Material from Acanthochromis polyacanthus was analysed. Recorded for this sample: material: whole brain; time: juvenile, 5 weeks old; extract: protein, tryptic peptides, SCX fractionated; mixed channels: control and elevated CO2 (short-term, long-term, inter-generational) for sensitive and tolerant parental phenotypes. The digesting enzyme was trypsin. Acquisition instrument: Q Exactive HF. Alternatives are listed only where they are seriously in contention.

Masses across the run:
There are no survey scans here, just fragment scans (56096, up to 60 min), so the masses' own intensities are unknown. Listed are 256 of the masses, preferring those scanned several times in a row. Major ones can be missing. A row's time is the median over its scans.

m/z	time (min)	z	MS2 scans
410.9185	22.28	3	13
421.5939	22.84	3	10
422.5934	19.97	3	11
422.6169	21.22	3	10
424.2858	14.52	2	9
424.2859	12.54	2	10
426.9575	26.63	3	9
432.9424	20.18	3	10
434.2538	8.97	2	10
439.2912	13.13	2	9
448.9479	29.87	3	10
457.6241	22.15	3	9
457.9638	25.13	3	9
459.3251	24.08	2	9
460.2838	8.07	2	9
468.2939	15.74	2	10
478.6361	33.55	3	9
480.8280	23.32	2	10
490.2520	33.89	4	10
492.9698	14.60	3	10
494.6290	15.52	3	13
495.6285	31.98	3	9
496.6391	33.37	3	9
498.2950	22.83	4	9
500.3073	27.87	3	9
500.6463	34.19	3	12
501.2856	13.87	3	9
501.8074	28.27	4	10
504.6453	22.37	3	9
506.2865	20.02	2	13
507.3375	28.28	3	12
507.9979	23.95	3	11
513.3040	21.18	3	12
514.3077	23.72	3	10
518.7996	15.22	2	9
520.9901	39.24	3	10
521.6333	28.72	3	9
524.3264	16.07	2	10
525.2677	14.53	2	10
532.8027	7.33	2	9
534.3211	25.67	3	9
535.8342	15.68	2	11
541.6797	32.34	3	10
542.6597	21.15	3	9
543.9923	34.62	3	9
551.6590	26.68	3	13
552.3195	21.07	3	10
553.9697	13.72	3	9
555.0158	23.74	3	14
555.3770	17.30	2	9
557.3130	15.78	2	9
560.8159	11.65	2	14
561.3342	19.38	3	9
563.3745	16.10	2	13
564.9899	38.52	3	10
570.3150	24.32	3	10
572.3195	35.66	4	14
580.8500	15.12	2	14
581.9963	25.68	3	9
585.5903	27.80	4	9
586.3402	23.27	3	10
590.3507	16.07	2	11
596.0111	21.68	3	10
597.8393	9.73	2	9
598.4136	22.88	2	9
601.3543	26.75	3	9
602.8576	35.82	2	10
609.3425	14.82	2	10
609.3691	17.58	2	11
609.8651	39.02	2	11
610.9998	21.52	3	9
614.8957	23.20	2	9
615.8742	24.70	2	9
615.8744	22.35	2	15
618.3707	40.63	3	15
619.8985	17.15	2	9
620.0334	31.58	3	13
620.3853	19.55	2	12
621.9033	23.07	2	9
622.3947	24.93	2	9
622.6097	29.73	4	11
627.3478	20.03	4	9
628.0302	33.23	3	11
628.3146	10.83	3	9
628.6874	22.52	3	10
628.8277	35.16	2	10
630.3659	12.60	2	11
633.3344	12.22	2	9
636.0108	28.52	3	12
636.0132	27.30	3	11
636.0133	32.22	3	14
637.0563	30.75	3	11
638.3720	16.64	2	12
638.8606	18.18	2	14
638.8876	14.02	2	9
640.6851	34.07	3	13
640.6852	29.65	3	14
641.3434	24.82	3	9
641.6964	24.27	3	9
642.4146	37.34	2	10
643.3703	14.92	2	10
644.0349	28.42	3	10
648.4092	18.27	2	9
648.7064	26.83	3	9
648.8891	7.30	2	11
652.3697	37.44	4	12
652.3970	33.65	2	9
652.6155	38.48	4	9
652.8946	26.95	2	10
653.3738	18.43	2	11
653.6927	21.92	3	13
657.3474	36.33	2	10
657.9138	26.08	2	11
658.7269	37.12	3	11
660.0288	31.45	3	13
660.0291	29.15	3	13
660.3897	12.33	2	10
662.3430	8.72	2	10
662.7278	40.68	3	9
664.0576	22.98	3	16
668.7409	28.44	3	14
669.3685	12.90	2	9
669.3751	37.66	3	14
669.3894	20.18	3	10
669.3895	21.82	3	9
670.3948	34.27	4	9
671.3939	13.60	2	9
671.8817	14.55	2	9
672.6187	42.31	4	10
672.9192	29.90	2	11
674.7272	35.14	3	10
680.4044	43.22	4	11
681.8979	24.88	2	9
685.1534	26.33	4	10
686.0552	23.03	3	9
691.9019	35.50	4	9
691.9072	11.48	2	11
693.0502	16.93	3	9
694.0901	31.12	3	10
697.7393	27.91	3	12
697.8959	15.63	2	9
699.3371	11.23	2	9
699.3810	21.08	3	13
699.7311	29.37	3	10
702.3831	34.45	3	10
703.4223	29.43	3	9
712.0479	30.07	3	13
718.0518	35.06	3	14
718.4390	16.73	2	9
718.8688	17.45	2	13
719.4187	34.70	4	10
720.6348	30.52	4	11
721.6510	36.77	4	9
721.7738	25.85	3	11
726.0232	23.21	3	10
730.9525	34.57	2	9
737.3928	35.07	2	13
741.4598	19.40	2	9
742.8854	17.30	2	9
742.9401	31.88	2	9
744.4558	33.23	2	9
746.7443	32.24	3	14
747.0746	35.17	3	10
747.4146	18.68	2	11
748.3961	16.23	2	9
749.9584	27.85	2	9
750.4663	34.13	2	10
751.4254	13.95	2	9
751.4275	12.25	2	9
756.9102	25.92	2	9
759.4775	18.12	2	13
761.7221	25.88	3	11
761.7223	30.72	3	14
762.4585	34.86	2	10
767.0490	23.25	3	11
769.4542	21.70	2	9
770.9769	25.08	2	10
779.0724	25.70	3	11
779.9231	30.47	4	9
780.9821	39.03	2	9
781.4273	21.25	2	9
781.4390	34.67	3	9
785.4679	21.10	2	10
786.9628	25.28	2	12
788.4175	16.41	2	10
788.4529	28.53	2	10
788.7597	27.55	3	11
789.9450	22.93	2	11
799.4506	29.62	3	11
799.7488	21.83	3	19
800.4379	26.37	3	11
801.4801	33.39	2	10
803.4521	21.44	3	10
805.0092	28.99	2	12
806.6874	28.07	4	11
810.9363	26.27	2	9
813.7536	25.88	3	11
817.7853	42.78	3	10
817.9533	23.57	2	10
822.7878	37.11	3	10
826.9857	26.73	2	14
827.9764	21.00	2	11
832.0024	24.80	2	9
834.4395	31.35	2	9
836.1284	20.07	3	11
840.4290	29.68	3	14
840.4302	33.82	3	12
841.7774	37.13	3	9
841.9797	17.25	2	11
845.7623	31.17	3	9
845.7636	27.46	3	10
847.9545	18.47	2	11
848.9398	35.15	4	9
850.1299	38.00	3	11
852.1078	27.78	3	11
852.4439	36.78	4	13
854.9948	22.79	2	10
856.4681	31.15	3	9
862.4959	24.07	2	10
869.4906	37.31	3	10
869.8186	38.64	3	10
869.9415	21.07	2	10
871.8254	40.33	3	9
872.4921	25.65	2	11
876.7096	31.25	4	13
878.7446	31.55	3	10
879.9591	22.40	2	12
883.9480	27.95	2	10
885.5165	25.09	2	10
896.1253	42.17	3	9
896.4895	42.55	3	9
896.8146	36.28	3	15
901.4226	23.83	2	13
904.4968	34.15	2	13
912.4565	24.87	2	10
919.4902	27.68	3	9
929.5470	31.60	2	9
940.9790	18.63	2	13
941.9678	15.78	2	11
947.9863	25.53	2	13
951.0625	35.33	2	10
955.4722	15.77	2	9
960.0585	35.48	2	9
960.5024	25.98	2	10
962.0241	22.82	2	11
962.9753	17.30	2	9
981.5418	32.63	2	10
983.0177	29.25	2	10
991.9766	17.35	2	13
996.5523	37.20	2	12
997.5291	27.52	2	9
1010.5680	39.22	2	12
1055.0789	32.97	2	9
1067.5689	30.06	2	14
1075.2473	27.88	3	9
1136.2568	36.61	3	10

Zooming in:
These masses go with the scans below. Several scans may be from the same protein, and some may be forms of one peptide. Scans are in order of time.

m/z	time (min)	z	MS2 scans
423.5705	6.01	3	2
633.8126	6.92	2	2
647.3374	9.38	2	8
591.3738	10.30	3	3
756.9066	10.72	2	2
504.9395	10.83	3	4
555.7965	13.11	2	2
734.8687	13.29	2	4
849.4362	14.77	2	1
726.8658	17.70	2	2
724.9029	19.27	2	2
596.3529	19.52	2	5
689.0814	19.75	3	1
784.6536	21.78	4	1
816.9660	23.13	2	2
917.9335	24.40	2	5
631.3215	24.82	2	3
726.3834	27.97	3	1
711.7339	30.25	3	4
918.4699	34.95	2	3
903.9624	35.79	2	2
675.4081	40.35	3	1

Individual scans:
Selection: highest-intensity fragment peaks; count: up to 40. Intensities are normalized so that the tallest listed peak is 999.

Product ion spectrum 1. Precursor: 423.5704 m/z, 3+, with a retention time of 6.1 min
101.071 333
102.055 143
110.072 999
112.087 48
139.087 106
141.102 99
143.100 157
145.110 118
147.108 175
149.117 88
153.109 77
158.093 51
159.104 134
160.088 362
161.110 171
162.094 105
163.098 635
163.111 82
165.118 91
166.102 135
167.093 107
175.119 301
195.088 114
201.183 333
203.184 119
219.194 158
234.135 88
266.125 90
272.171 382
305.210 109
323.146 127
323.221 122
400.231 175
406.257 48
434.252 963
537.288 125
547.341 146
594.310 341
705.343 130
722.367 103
Annotated peaks: 101.071 = Imm-Q, 102.055 = Imm-E, 110.072 = Imm-H, 112.087 = Imm-R-NH3, 158.093 = y1-NH3, 167.093 = int(GH-CO), 175.119 = y1, 195.088 = int(GH), 266.125 = int(HQ), 272.171 = y2, 305.210 = intact tag, 323.146 = int(QGH), 400.231 = y3, 406.257 = a1, 434.252 = b1, 537.288 = y4, 547.341 = b2, 594.310 = y5, 705.343 = y6-NH3, 722.367 = y6
Match: [iTRAQ8plex]-EIQGHQPR
Probability: 99%
Next best: none

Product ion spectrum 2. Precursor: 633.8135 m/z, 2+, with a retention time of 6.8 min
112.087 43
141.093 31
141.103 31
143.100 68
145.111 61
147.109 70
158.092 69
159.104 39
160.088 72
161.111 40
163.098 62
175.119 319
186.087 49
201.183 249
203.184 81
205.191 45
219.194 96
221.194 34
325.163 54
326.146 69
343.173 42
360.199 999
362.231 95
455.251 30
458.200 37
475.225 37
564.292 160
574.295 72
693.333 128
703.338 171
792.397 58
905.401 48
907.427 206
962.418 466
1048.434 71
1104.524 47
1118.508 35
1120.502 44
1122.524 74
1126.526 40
Annotated peaks: 112.087 = Imm-R-NH3, 158.092 = y1-NH3, 175.119 = y1, 186.087 = int(GQ), 343.173 = y3-NH3, 360.199 = y3, 362.231 = b1, 458.200 = y4-NH3, 475.225 = y4, 564.292 = b3, 574.295 = y5, 693.333 = b4, 703.338 = y6, 792.397 = b5, 905.401 = y8, 907.427 = b6
Match: [iTRAQ8plex]-GSDEVDGQR
Probability: 99%
Next best: none

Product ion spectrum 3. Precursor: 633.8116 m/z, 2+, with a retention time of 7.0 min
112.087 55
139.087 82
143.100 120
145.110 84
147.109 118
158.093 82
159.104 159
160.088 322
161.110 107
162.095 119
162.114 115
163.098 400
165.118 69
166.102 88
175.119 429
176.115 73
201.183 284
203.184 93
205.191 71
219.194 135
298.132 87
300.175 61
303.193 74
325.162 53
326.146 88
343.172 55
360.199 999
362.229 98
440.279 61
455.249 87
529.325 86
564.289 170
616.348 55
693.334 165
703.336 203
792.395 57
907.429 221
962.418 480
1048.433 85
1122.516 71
The same precursor as scan 2 and at about the same time. Recurring here: that scan's b1, b3, b4, b5, b6, y1, y3 and y6.
Annotated peaks: 112.087 = Imm-R-NH3, 158.093 = y1-NH3, 175.119 = y1, 343.172 = y3-NH3, 360.199 = y3, 362.229 = b1, 564.289 = b3, 693.334 = b4, 703.336 = y6, 792.395 = b5, 907.429 = b6
Match: [iTRAQ8plex]-GSDEVDGQR
Probability: 99%
Next best: none

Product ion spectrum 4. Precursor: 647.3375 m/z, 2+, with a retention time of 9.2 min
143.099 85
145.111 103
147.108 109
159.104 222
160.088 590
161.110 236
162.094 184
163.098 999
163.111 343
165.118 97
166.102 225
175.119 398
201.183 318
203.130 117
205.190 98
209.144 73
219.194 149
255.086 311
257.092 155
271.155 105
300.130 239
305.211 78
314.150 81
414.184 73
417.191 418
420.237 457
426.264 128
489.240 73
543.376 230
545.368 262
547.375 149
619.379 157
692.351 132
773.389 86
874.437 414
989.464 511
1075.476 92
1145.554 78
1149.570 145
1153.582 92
Annotated peaks: 175.119 = y1, 305.211 = intact tag, 420.237 = b1, 489.240 = y4, 692.351 = b4, 773.389 = y7, 874.437 = y8
Match: [iTRAQ8plex]-DTGNIGQER
Probability: 99%
Next best: none

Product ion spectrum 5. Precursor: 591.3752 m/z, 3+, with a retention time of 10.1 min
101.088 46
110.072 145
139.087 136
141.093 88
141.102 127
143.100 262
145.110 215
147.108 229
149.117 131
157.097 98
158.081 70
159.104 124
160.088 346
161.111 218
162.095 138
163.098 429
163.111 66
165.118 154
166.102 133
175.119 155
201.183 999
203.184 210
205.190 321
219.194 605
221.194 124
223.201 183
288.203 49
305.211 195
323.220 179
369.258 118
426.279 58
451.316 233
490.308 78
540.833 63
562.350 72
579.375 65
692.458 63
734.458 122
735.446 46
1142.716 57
Annotated peaks: 305.211 = intact tag, 369.258 = b1^2, 426.279 = b2^2, 451.316 = y1, 490.308 = b3^2, 540.833 = b4^2, 562.350 = y2-NH3, 579.375 = y2, 692.458 = y3
Match: [iTRAQ8plex]-K[iTRAQ8plex]NQTLQK[iTRAQ8plex]
Probability: 90%
Next best: none

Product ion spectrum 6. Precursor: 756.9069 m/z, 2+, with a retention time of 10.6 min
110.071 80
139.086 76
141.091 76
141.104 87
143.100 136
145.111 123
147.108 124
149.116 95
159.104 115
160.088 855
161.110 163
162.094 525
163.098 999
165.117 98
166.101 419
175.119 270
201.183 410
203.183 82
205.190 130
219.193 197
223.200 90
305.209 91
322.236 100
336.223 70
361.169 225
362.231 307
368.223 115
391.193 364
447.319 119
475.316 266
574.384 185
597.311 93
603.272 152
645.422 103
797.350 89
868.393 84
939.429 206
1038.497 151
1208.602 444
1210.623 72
Annotated peaks: 110.071 = Imm-H, 175.119 = y1, 362.231 = b1, 391.193 = y3, 447.319 = a2, 475.316 = b2, 574.384 = b3, 603.272 = y5, 645.422 = b4, 797.350 = y7, 868.393 = y8, 939.429 = y9, 1038.497 = y10
Match: [iTRAQ8plex]-GLVAAGHPDSER
Probability: 99%
Next best: none

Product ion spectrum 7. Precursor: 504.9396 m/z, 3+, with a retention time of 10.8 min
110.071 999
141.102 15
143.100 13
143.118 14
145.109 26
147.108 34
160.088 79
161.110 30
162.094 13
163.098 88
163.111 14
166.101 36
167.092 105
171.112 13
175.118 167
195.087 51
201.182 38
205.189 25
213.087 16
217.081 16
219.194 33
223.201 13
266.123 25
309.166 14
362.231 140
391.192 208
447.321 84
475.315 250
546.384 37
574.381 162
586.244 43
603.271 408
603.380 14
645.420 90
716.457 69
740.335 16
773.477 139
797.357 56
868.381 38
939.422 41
The same neutral mass as scan 6, at another charge and at about the same time. The peaks in common include that scan's b3, b4, y1, y3, y5, y7, y8 and y9.
Annotated peaks: 110.071 = Imm-H, 143.118 = int(VA-CO), 167.092 = int(GH-CO), 171.112 = int(VA), 175.118 = y1, 195.087 = int(GH), 213.087 = int(PD), 217.081 = int(SE), 266.123 = int(AGH), 362.231 = b1, 391.192 = y3, 447.321 = a2, 475.315 = b2, 546.384 = a3, 574.381 = b3, 586.244 = y5-NH3, 603.271 = y5, 645.420 = b4, 716.457 = b5, 740.335 = y6, 773.477 = b6, 797.357 = y7, 868.381 = y8, 939.422 = y9
Match: [iTRAQ8plex]-GLVAAGHPDSER
Probability: 99%
Next best: none

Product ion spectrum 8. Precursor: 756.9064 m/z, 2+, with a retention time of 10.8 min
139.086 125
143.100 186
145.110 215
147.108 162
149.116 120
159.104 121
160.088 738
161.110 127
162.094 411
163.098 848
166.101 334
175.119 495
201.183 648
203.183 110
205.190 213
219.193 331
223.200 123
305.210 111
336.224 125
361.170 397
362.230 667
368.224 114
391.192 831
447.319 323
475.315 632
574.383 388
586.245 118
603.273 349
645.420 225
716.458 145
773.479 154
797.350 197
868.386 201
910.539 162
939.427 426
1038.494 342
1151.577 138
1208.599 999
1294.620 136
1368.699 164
The same precursor as scan 6 and at about the same time. The peaks in common include that scan's b4, y1, y3, y5, y7, y8, y9 and y10.
Annotated peaks: 175.119 = y1, 305.210 = intact tag, 362.230 = b1, 391.192 = y3, 447.319 = a2, 475.315 = b2, 574.383 = b3, 586.245 = y5-NH3, 603.273 = y5, 645.420 = b4, 716.458 = b5, 773.479 = b6, 797.350 = y7, 868.386 = y8, 910.539 = b7, 939.427 = y9, 1038.494 = y10, 1151.577 = y11
Match: [iTRAQ8plex]-GLVAAGHPDSER
Probability: 99%
Next best: none

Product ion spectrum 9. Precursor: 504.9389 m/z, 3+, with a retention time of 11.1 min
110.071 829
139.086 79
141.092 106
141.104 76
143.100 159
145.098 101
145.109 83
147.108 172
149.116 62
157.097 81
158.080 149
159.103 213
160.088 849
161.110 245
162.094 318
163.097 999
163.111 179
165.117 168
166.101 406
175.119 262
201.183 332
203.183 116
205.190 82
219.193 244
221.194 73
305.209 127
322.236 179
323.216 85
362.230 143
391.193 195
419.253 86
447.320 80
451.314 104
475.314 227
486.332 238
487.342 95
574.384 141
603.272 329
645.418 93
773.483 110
The same precursor as scan 7 and at about the same time. Recurring here: scan 7's b1, b2, b3, b4, b6, y1, y3 and y5.
Annotated peaks: 110.071 = Imm-H, 175.119 = y1, 362.230 = b1, 391.193 = y3, 447.320 = a2, 475.314 = b2, 574.384 = b3, 603.272 = y5, 645.418 = b4, 773.483 = b6
Match: [iTRAQ8plex]-GLVAAGHPDSER
Probability: 99%
Next best: none

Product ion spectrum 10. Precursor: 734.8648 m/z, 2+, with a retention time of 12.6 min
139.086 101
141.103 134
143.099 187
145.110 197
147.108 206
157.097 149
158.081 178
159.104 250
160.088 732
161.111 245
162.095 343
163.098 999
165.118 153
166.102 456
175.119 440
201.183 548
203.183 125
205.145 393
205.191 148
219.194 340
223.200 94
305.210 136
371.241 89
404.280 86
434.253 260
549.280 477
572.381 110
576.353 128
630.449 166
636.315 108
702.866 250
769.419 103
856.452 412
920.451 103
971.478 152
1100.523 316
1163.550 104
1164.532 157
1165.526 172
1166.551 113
Annotated peaks: 175.119 = y1, 371.241 = y3-CH4SO, 434.253 = b1, 549.280 = b2, 636.315 = b3, 702.866 = prec-CH4SO^2, 769.419 = y7-CH4SO, 856.452 = y8-CH4SO, 920.451 = y8, 971.478 = y9-CH4SO
Match: [iTRAQ8plex]-EDSPTAEM[Oxidation]IR
Probability: 90%
Next best: none

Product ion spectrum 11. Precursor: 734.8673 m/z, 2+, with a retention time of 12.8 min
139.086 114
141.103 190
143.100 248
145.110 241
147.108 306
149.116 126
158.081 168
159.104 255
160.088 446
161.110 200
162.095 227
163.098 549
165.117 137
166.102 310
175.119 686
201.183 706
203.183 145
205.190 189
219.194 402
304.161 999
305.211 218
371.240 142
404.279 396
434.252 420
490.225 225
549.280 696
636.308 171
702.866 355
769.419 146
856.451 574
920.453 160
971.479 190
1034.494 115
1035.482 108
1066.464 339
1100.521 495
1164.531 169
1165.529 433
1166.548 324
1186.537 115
Same precursor as scan 10 and at about the same time. Recurring here: that scan's b1, b2, b3, y1 and y8.
Annotated peaks: 175.119 = y1, 305.211 = intact tag, 371.240 = y3-CH4SO, 434.252 = b1, 549.280 = b2, 636.308 = b3, 702.866 = prec-CH4SO^2, 769.419 = y7-CH4SO, 856.451 = y8-CH4SO, 920.453 = y8, 971.479 = y9-CH4SO, 1034.494 = b7, 1035.482 = y9
Match: [iTRAQ8plex]-EDSPTAEM[Oxidation]IR
Probability: 99%
Next best: none

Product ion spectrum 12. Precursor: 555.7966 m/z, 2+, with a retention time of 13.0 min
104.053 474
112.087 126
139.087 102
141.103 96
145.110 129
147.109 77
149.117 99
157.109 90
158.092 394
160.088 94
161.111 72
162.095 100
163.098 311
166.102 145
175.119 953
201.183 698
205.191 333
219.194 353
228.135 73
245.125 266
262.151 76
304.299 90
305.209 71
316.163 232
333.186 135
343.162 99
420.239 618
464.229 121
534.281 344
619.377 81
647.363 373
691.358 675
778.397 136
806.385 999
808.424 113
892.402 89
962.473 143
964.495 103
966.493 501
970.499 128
Annotated peaks: 104.053 = Imm-M, 112.087 = Imm-R-NH3, 157.109 = y1-H2O, 158.092 = y1-NH3, 175.119 = y1, 228.135 = int(NL), 245.125 = y2-NH3, 262.151 = y2, 316.163 = y3-NH3, 333.186 = y3, 420.239 = b1, 464.229 = y4, 534.281 = b2, 619.377 = a3, 647.363 = b3, 691.358 = y6, 778.397 = b4
Match: [iTRAQ8plex]-DNLMASR
Probability: 99%
Next best: none

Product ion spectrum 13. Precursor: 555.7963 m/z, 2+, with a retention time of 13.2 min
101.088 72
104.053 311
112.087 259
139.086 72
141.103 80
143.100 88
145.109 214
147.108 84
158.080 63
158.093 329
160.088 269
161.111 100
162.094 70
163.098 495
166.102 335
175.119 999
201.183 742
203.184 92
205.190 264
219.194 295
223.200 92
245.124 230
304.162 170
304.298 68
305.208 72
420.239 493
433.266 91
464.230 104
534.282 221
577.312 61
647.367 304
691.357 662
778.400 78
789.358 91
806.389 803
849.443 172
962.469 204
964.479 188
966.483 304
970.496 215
Same precursor as scan 12 and at about the same time. Recurring here: that scan's b1, b2, b3, b4, y1, y4 and y6.
Annotated peaks: 104.053 = Imm-M, 112.087 = Imm-R-NH3, 158.093 = y1-NH3, 175.119 = y1, 245.124 = y2-NH3, 420.239 = b1, 464.230 = y4, 534.282 = b2, 577.312 = y5, 647.367 = b3, 691.357 = y6, 778.400 = b4, 849.443 = b5
Match: [iTRAQ8plex]-DNLMASR
Probability: 99%
Next best: none

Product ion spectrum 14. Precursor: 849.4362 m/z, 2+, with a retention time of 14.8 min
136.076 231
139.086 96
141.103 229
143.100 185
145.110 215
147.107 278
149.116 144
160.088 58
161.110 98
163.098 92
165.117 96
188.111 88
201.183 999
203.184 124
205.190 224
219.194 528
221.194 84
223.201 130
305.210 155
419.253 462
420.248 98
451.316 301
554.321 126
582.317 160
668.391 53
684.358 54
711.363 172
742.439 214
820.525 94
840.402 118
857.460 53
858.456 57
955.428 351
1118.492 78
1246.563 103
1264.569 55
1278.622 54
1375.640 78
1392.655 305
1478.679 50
Annotated peaks: 136.076 = Imm-Y, 305.210 = intact tag, 419.253 = b1, 451.316 = y1, 554.321 = a2, 582.317 = b2, 711.363 = b3, 742.439 = y3, 840.402 = b4, 857.460 = y4, 858.456 = y4 isotope, 955.428 = b5, 1118.492 = b6, 1246.563 = b7, 1278.622 = y7
Match: [iTRAQ8plex]-NYEEDYQK[iTRAQ8plex] selected as M+1
Probability: 99%
Next best: none

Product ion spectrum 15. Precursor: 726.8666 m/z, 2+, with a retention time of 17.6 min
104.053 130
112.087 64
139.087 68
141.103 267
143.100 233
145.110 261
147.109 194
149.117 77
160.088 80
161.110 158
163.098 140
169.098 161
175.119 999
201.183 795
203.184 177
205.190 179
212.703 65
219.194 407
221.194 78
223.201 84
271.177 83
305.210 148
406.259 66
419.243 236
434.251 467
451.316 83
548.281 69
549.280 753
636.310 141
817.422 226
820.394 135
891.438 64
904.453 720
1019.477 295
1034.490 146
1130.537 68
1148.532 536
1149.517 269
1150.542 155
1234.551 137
Against scan 10, the neutral mass is about 16.00 Da lighter. The peaks in common include that scan's b1, b2, b3 and y1. Moved by the same mass: scan 10's y8 to 904.453.
Annotated peaks: 104.053 = Imm-M, 112.087 = Imm-R-NH3, 175.119 = y1, 271.177 = y2-NH3, 305.210 = intact tag, 406.259 = a1, 419.243 = y3, 434.251 = b1, 548.281 = y4, 549.280 = b2, 636.310 = b3, 817.422 = y7, 904.453 = y8, 1019.477 = y9, 1034.490 = b7
Match: [iTRAQ8plex]-EDSPTAEMIR
Probability: 99%
Next best: none

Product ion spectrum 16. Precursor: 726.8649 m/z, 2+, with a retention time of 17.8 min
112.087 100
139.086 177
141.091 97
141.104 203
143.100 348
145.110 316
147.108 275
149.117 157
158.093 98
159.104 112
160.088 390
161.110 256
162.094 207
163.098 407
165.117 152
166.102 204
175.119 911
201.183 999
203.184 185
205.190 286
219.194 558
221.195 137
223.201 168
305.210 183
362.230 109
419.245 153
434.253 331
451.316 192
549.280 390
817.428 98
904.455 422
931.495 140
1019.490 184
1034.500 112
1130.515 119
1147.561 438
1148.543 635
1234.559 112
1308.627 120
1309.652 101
Same precursor as scan 15 and at about the same time. Recurring here: that scan's b1, b2, b7, y1, y3, y7, y8 and y9.
Annotated peaks: 112.087 = Imm-R-NH3, 158.093 = y1-NH3, 175.119 = y1, 419.245 = y3, 434.253 = b1, 549.280 = b2, 817.428 = y7, 904.455 = y8, 1019.490 = y9, 1034.500 = b7
Match: [iTRAQ8plex]-EDSPTAEMIR
Probability: 99%
Next best: none

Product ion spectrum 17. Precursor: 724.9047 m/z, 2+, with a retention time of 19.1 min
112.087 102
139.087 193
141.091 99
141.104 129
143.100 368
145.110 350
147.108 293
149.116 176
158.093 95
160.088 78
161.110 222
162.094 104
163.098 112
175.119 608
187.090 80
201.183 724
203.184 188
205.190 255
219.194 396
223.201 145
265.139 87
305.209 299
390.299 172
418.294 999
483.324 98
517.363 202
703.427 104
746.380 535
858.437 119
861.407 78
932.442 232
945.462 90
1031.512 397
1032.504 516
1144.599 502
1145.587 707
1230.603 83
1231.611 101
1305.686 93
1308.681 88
Annotated peaks: 112.087 = Imm-R-NH3, 158.093 = y1-NH3, 175.119 = y1, 390.299 = a1, 418.294 = b1, 517.363 = b2, 703.427 = b4, 746.380 = y7, 861.407 = y8, 932.442 = y9, 1031.512 = y10
Match: [iTRAQ8plex]-LVADGNISAER
Probability: 99%
Next best: none

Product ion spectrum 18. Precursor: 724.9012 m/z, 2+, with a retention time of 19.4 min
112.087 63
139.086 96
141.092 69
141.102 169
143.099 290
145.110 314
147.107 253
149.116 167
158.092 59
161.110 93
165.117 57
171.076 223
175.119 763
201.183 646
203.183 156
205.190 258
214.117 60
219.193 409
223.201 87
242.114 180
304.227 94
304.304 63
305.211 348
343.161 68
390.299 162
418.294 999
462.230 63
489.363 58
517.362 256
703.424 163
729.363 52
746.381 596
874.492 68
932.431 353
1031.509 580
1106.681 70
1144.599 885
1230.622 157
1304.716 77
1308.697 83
Same precursor as scan 17 and at about the same time. Shared peaks include that scan's b1, b2, b4, y1, y7, y9 and y10.
Annotated peaks: 112.087 = Imm-R-NH3, 158.092 = y1-NH3, 175.119 = y1, 305.211 = intact tag, 343.161 = int(VADG), 390.299 = a1, 418.294 = b1, 462.230 = y4, 489.363 = a2, 517.362 = b2, 703.424 = b4, 729.363 = y7-NH3, 746.381 = y7, 874.492 = b6, 932.431 = y9, 1031.509 = y10
Match: [iTRAQ8plex]-LVADGNISAER
Probability: 99%
Next best: none

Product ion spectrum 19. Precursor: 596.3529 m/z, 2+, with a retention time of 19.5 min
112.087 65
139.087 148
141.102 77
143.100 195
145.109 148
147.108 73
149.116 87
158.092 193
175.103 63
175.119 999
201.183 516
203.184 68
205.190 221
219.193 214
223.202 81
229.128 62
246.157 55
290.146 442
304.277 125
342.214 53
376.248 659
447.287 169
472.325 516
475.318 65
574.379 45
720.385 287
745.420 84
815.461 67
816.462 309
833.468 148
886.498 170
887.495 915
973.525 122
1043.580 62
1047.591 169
Annotated peaks: 112.087 = Imm-R-NH3, 158.092 = y1-NH3, 175.119 = y1, 229.128 = y2-NH3, 246.157 = y2, 342.214 = y3-NH3, 376.248 = b1, 447.287 = b2, 472.325 = y4, 720.385 = b5, 745.420 = y7, 815.461 = b6-H2O, 816.462 = y8, 833.468 = b6
Match: [iTRAQ8plex]-AAASDLLAR
Probability: 99%
Next best: none

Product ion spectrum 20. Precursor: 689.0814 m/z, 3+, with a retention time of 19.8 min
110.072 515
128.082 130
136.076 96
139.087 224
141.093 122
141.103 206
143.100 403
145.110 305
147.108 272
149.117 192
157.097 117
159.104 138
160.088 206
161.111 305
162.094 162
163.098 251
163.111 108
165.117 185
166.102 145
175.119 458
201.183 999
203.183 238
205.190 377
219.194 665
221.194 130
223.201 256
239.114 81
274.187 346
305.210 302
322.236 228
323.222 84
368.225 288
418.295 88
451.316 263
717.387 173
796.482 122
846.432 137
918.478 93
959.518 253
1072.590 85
Annotated peaks: 175.119 = y1, 274.187 = y2, 305.210 = intact tag, 717.387 = y6, 846.432 = y7, 959.518 = y8, 1072.590 = y9
Match: [iTRAQ8plex]-K[iTRAQ8plex]QQILESQVEVR
Probability: 90%
Next best: none

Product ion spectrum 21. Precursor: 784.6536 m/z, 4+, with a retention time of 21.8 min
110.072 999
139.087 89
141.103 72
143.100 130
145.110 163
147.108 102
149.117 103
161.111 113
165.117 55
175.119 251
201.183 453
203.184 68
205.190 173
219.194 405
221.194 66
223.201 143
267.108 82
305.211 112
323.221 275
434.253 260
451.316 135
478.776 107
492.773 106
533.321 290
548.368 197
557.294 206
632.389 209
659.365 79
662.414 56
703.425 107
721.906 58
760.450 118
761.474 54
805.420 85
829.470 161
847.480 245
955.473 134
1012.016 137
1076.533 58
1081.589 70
Annotated peaks: 110.072 = Imm-H, 175.119 = y1, 267.108 = int(HE), 305.211 = intact tag, 434.253 = b1, 492.773 = b7^2, 533.321 = b2, 557.294 = b8^2, 632.389 = b3, 703.425 = b4, 760.450 = b5, 829.470 = b6-H2O, 847.480 = b6
Match: [iTRAQ8plex]-EVVAGSHELGQDYEHVTMLQERFR selected as M+1
Probability: 85%
Next best: none

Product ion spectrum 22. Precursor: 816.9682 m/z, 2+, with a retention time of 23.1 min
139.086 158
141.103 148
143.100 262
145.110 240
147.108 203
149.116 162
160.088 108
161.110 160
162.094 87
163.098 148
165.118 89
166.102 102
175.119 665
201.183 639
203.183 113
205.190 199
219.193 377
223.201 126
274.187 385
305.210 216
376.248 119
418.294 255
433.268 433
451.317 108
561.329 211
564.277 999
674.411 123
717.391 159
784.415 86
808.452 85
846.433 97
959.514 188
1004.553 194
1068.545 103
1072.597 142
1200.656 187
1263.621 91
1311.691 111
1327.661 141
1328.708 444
Compared with scan 20, this peptide measures about 432.30 Da lighter. Shared peaks include scan 20's y1, y2, y6, y7, y8 and y9.
Annotated peaks: 175.119 = y1, 274.187 = y2, 305.210 = intact tag, 433.268 = b1, 561.329 = b2, 674.411 = b3, 717.391 = y6, 808.452 = prec-NH3^2, 846.433 = y7, 959.514 = y8, 1072.597 = y9, 1200.656 = y10
Match: [iTRAQ8plex]-QQILESQVEVR
Probability: 90%
Next best: none

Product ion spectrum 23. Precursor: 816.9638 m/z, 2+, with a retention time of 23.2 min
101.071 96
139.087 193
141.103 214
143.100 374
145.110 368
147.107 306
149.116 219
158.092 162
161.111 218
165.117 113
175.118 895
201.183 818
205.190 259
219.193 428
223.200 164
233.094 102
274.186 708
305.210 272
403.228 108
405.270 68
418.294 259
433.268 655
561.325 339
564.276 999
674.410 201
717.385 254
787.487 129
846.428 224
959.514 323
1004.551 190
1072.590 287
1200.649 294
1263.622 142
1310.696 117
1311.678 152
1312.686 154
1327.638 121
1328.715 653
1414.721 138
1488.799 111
Same precursor as scan 22 and at about the same time. Shared peaks include that scan's b3, y1, y2, y6, y7, y8, y9 and y10.
Annotated peaks: 101.071 = Imm-Q, 158.092 = y1-NH3, 175.118 = y1, 274.186 = y2, 305.210 = intact tag, 403.228 = y3, 405.270 = a1, 433.268 = b1, 561.325 = b2, 674.410 = b3, 717.385 = y6, 787.487 = b4, 846.428 = y7, 959.514 = y8, 1072.590 = y9, 1200.649 = y10
Match: [iTRAQ8plex]-QQILESQVEVR
Probability: 99%
Next best: none

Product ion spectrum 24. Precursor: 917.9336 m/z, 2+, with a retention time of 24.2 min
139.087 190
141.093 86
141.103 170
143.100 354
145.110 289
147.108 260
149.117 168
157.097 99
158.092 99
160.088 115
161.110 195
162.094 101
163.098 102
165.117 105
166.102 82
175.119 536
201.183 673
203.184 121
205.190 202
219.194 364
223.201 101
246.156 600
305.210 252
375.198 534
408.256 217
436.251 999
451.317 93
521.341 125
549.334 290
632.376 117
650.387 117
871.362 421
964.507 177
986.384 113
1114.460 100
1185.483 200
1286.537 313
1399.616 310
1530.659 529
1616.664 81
Annotated peaks: 158.092 = y1-NH3, 175.119 = y1, 246.156 = y2, 305.210 = intact tag, 375.198 = y3, 408.256 = a1, 436.251 = b1, 521.341 = a2, 549.334 = b2, 632.376 = b3-H2O, 650.387 = b3, 871.362 = y7, 964.507 = b6, 986.384 = y8, 1185.483 = y10, 1286.537 = y11, 1399.616 = y12
Match: [iTRAQ8plex]-MLTAQDMSYDEAR
Probability: 99%
Next best: none

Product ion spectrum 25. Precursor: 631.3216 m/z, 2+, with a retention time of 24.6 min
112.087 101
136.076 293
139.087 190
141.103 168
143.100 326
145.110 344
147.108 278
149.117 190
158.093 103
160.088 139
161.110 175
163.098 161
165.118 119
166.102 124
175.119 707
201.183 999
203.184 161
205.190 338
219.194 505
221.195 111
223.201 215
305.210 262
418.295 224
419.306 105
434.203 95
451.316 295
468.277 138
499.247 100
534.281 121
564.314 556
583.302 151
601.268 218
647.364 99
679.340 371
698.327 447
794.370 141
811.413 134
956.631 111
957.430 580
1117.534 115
Annotated peaks: 112.087 = Imm-R-NH3, 136.076 = Imm-Y, 158.093 = y1-NH3, 175.119 = y1, 305.210 = intact tag, 434.203 = y3-NH3, 468.277 = b1, 564.314 = y4, 583.302 = b2, 679.340 = y5, 698.327 = b3, 794.370 = y6, 811.413 = b4
Match: [iTRAQ8plex]-YDDIFER
Probability: 99%
Next best: none

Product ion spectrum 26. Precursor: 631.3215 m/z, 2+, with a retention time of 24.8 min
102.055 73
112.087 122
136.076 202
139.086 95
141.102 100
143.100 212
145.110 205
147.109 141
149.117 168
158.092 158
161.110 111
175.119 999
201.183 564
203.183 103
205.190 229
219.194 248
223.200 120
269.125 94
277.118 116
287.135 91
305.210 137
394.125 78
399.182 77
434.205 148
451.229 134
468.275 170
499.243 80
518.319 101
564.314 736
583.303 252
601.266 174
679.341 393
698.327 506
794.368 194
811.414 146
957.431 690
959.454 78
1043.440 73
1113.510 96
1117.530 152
Same precursor as scan 25 and at about the same time. The peaks in common include that scan's b1, b2, b3, b4, y1, y4, y5 and y6.
Annotated peaks: 102.055 = Imm-E, 112.087 = Imm-R-NH3, 136.076 = Imm-Y, 158.092 = y1-NH3, 175.119 = y1, 277.118 = int(FE), 287.135 = y2-NH3, 305.210 = intact tag, 434.205 = y3-NH3, 451.229 = y3, 468.275 = b1, 564.314 = y4, 583.303 = b2, 679.341 = y5, 698.327 = b3, 794.368 = y6, 811.414 = b4
Match: [iTRAQ8plex]-YDDIFER
Probability: 99%
Next best: none

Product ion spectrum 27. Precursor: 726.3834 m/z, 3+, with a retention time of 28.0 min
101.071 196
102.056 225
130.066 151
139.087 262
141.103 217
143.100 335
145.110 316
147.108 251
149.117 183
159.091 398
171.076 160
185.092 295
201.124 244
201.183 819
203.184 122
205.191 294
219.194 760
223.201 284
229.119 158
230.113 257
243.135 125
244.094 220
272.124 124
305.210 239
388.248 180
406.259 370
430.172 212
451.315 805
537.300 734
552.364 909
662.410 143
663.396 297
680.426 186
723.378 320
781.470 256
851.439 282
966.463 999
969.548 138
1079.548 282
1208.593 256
Annotated peaks: 101.071 = Imm-Q, 102.056 = Imm-E, 159.091 = Imm-W, 201.124 = int(DL-CO), 229.119 = int(DL), 230.113 = int(TQ), 243.135 = int(LE), 244.094 = int(QD), 305.210 = intact tag, 406.259 = b1, 430.172 = int(WQD), 451.315 = y1, 537.300 = b2, 552.364 = y2, 662.410 = y3-H2O, 663.396 = y3-NH3, 680.426 = y3, 723.378 = b3, 781.470 = y4, 851.439 = b4, 966.463 = b5, 969.548 = y6, 1079.548 = b6, 1208.593 = b7
Match: [iTRAQ8plex]-TMWQDLESTTQTK[iTRAQ8plex]
Probability: 99%
Next best: none

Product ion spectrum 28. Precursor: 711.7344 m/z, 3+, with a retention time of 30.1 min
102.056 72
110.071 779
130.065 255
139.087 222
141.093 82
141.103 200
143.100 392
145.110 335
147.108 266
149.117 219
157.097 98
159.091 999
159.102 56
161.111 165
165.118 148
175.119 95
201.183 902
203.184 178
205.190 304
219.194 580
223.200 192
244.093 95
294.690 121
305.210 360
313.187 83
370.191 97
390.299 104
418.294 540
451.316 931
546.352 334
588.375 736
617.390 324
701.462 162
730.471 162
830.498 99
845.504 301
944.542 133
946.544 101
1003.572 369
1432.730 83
Annotated peaks: 102.056 = Imm-E, 110.071 = Imm-H, 159.091 = Imm-W, 244.093 = int(NE), 294.690 = y2^2, 305.210 = intact tag, 313.187 = int(QAL), 390.299 = a1, 418.294 = b1, 451.316 = y1, 546.352 = b2, 588.375 = y2, 617.390 = b3, 701.462 = y3, 730.471 = b4, 830.498 = y4, 845.504 = b5, 944.542 = y5, 946.544 = b6, 1003.572 = b7, 1432.730 = b10
Match: [iTRAQ8plex]-LQALDTGWNELHK[iTRAQ8plex]
Probability: 99%
Next best: none

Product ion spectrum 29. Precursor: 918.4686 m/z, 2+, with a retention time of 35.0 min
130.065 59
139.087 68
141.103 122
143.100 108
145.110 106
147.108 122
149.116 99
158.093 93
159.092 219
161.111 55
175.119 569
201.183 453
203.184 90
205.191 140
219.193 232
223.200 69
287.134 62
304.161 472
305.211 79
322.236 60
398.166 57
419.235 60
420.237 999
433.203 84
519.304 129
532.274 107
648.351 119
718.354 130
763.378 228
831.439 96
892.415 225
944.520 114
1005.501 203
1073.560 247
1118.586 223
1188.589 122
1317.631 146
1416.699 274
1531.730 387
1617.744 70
Annotated peaks: 158.093 = y1-NH3, 159.092 = Imm-W, 175.119 = y1, 287.134 = y2-NH3, 304.161 = y2, 305.211 = intact tag, 420.237 = b1, 433.203 = y3, 519.304 = b2, 532.274 = y4, 648.351 = b3, 718.354 = y5, 763.378 = b4, 831.439 = y6, 892.415 = b5, 944.520 = y7, 1005.501 = b6, 1073.560 = y8, 1118.586 = b7, 1188.589 = y9, 1317.631 = y10, 1416.699 = y11
Match: [iTRAQ8plex]-DVEDEILWVEER
Probability: 99%
Next best: none

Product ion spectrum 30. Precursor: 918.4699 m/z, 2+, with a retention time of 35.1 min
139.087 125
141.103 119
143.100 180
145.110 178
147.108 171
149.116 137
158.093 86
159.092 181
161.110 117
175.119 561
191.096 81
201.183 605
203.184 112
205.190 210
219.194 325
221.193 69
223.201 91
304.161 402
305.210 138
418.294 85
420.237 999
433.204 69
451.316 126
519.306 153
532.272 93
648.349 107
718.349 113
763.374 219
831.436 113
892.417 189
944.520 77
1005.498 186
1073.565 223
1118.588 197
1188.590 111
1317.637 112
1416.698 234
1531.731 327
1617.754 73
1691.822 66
Same precursor as scan 29 and at about the same time. Recurring here: that scan's y4, y5, y6, y7, y8, y9, y10 and y11.
Annotated peaks: 158.093 = y1-NH3, 159.092 = Imm-W, 175.119 = y1, 304.161 = y2, 305.210 = intact tag, 420.237 = b1, 433.204 = y3, 519.306 = b2, 532.272 = y4, 648.349 = b3, 718.349 = y5, 763.374 = b4, 831.436 = y6, 892.417 = b5, 944.520 = y7, 1005.498 = b6, 1073.565 = y8, 1118.588 = b7, 1188.590 = y9, 1317.637 = y10, 1416.698 = y11
Match: [iTRAQ8plex]-DVEDEILWVEER
Probability: 99%
Next best: none

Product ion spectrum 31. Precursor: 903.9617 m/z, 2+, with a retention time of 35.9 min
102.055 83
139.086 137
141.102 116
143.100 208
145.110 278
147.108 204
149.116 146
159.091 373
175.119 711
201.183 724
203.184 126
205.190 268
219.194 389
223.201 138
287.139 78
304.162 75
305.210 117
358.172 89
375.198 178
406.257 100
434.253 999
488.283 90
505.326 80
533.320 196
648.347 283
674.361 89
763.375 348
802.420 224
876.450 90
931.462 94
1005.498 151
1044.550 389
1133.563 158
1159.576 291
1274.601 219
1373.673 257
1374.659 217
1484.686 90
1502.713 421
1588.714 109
Annotated peaks: 102.055 = Imm-E, 159.091 = Imm-W, 175.119 = y1, 287.139 = y2-NH3, 304.162 = y2, 305.210 = intact tag, 358.172 = y3-NH3, 375.198 = y3, 406.257 = a1, 434.253 = b1, 488.283 = y4, 505.326 = a2, 533.320 = b2, 648.347 = b3, 674.361 = y5, 763.375 = b4, 802.420 = y6, 876.450 = b5, 931.462 = y7, 1005.498 = b6, 1044.550 = y8, 1133.563 = b7, 1159.576 = y9, 1274.601 = y10, 1373.673 = y11
Match: [iTRAQ8plex]-EVDDLEQWIAER
Probability: 99%
Next best: none

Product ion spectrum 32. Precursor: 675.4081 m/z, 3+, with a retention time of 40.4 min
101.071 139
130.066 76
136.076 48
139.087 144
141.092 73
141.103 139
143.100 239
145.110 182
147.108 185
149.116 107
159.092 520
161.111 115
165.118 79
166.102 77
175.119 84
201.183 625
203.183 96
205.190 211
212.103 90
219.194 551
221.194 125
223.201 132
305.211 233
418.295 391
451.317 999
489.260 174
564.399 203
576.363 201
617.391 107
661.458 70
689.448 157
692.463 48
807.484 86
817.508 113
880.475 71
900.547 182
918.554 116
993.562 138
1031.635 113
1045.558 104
Annotated peaks: 101.071 = Imm-Q, 159.092 = Imm-W, 305.211 = intact tag, 418.295 = b1, 451.317 = y1, 564.399 = y2, 576.363 = b3, 661.458 = a4, 689.448 = b4, 692.463 = y3, 807.484 = y4, 817.508 = b5, 900.547 = b6-H2O, 918.554 = b6, 993.562 = y5, 1031.635 = b7
Match: [iTRAQ8plex]-LTGLQTLWDQIK[iTRAQ8plex]
Probability: 90%
Next best: none

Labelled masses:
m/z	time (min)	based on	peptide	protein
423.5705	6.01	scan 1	[iTRAQ8plex]-EIQGHQPR	Spectrin beta chain (A0A3Q1EEU2)
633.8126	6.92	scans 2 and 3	[iTRAQ8plex]-GSDEVDGQR	Spectrin beta chain (A0A3Q1EEU2)
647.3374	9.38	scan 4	[iTRAQ8plex]-DTGNIGQER	Spectrin beta chain (A0A3Q1EEU2)
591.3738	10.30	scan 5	[iTRAQ8plex]-K[iTRAQ8plex]NQTLQK[iTRAQ8plex]	Spectrin beta chain (A0A3Q1EEU2)
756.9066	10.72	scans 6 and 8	[iTRAQ8plex]-GLVAAGHPDSER	Spectrin beta chain (A0A3Q1EEU2)
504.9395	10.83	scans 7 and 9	[iTRAQ8plex]-GLVAAGHPDSER	Spectrin beta chain (A0A3Q1EEU2)
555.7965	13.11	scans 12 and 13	[iTRAQ8plex]-DNLMASR	Spectrin beta chain (A0A3Q1EEU2)
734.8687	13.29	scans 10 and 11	[iTRAQ8plex]-EDSPTAEM[Oxidation]IR	Spectrin beta chain (A0A3Q1EEU2)
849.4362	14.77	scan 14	[iTRAQ8plex]-NYEEDYQK[iTRAQ8plex] selected as M+1	Spectrin beta chain (A0A3Q1EEU2)
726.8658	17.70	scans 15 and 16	[iTRAQ8plex]-EDSPTAEMIR	Spectrin beta chain (A0A3Q1EEU2)
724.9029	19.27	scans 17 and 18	[iTRAQ8plex]-LVADGNISAER	Spectrin beta chain (A0A3Q1EEU2)
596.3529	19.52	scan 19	[iTRAQ8plex]-AAASDLLAR	Spectrin beta chain (A0A3Q1EEU2)
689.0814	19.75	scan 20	[iTRAQ8plex]-K[iTRAQ8plex]QQILESQVEVR	Spectrin beta chain (A0A3Q1EEU2)
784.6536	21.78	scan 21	[iTRAQ8plex]-EVVAGSHELGQDYEHVTMLQERFR selected as M+1	Spectrin beta chain (A0A3Q1EEU2)
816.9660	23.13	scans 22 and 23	[iTRAQ8plex]-QQILESQVEVR	Spectrin beta chain (A0A3Q1EEU2)
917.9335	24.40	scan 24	[iTRAQ8plex]-MLTAQDMSYDEAR	Spectrin beta chain (A0A3Q1EEU2)
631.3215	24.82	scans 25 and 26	[iTRAQ8plex]-YDDIFER	Spectrin beta chain (A0A3Q1EEU2)
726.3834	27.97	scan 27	[iTRAQ8plex]-TMWQDLESTTQTK[iTRAQ8plex]	Spectrin beta chain (A0A3Q1EEU2)
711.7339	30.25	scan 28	[iTRAQ8plex]-LQALDTGWNELHK[iTRAQ8plex]	Spectrin beta chain (A0A3Q1EEU2)
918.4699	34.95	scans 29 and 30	[iTRAQ8plex]-DVEDEILWVEER	Spectrin beta chain (A0A3Q1EEU2)
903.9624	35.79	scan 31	[iTRAQ8plex]-EVDDLEQWIAER	Spectrin beta chain (A0A3Q1EEU2)
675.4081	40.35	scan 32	[iTRAQ8plex]-LTGLQTLWDQIK[iTRAQ8plex]	Spectrin beta chain (A0A3Q1EEU2)

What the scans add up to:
- Scans 1, 2, 3, 4, 5, 6, 7, 8, 9, 10, 11, 12, 13, 14, 15, 16, 17, 18, 19, 20, 21, 22, 23, 24, 25, 26, 27, 28, 29, 30, 31 and 32: 20 peptides of Spectrin beta chain (A0A3Q1EEU2). These scans cover residues 1033-1040, 1064-1076, 1155-1165, 1182-1190, 1215-1227, 1280-1292, 1341-1352, 1372-1380, 1399-1405, 1413-1424, 1446-1467, 1474-1483, 1486-1497, 1576-1587, 1625-1660 and 1665-1673 of its 2034 residues.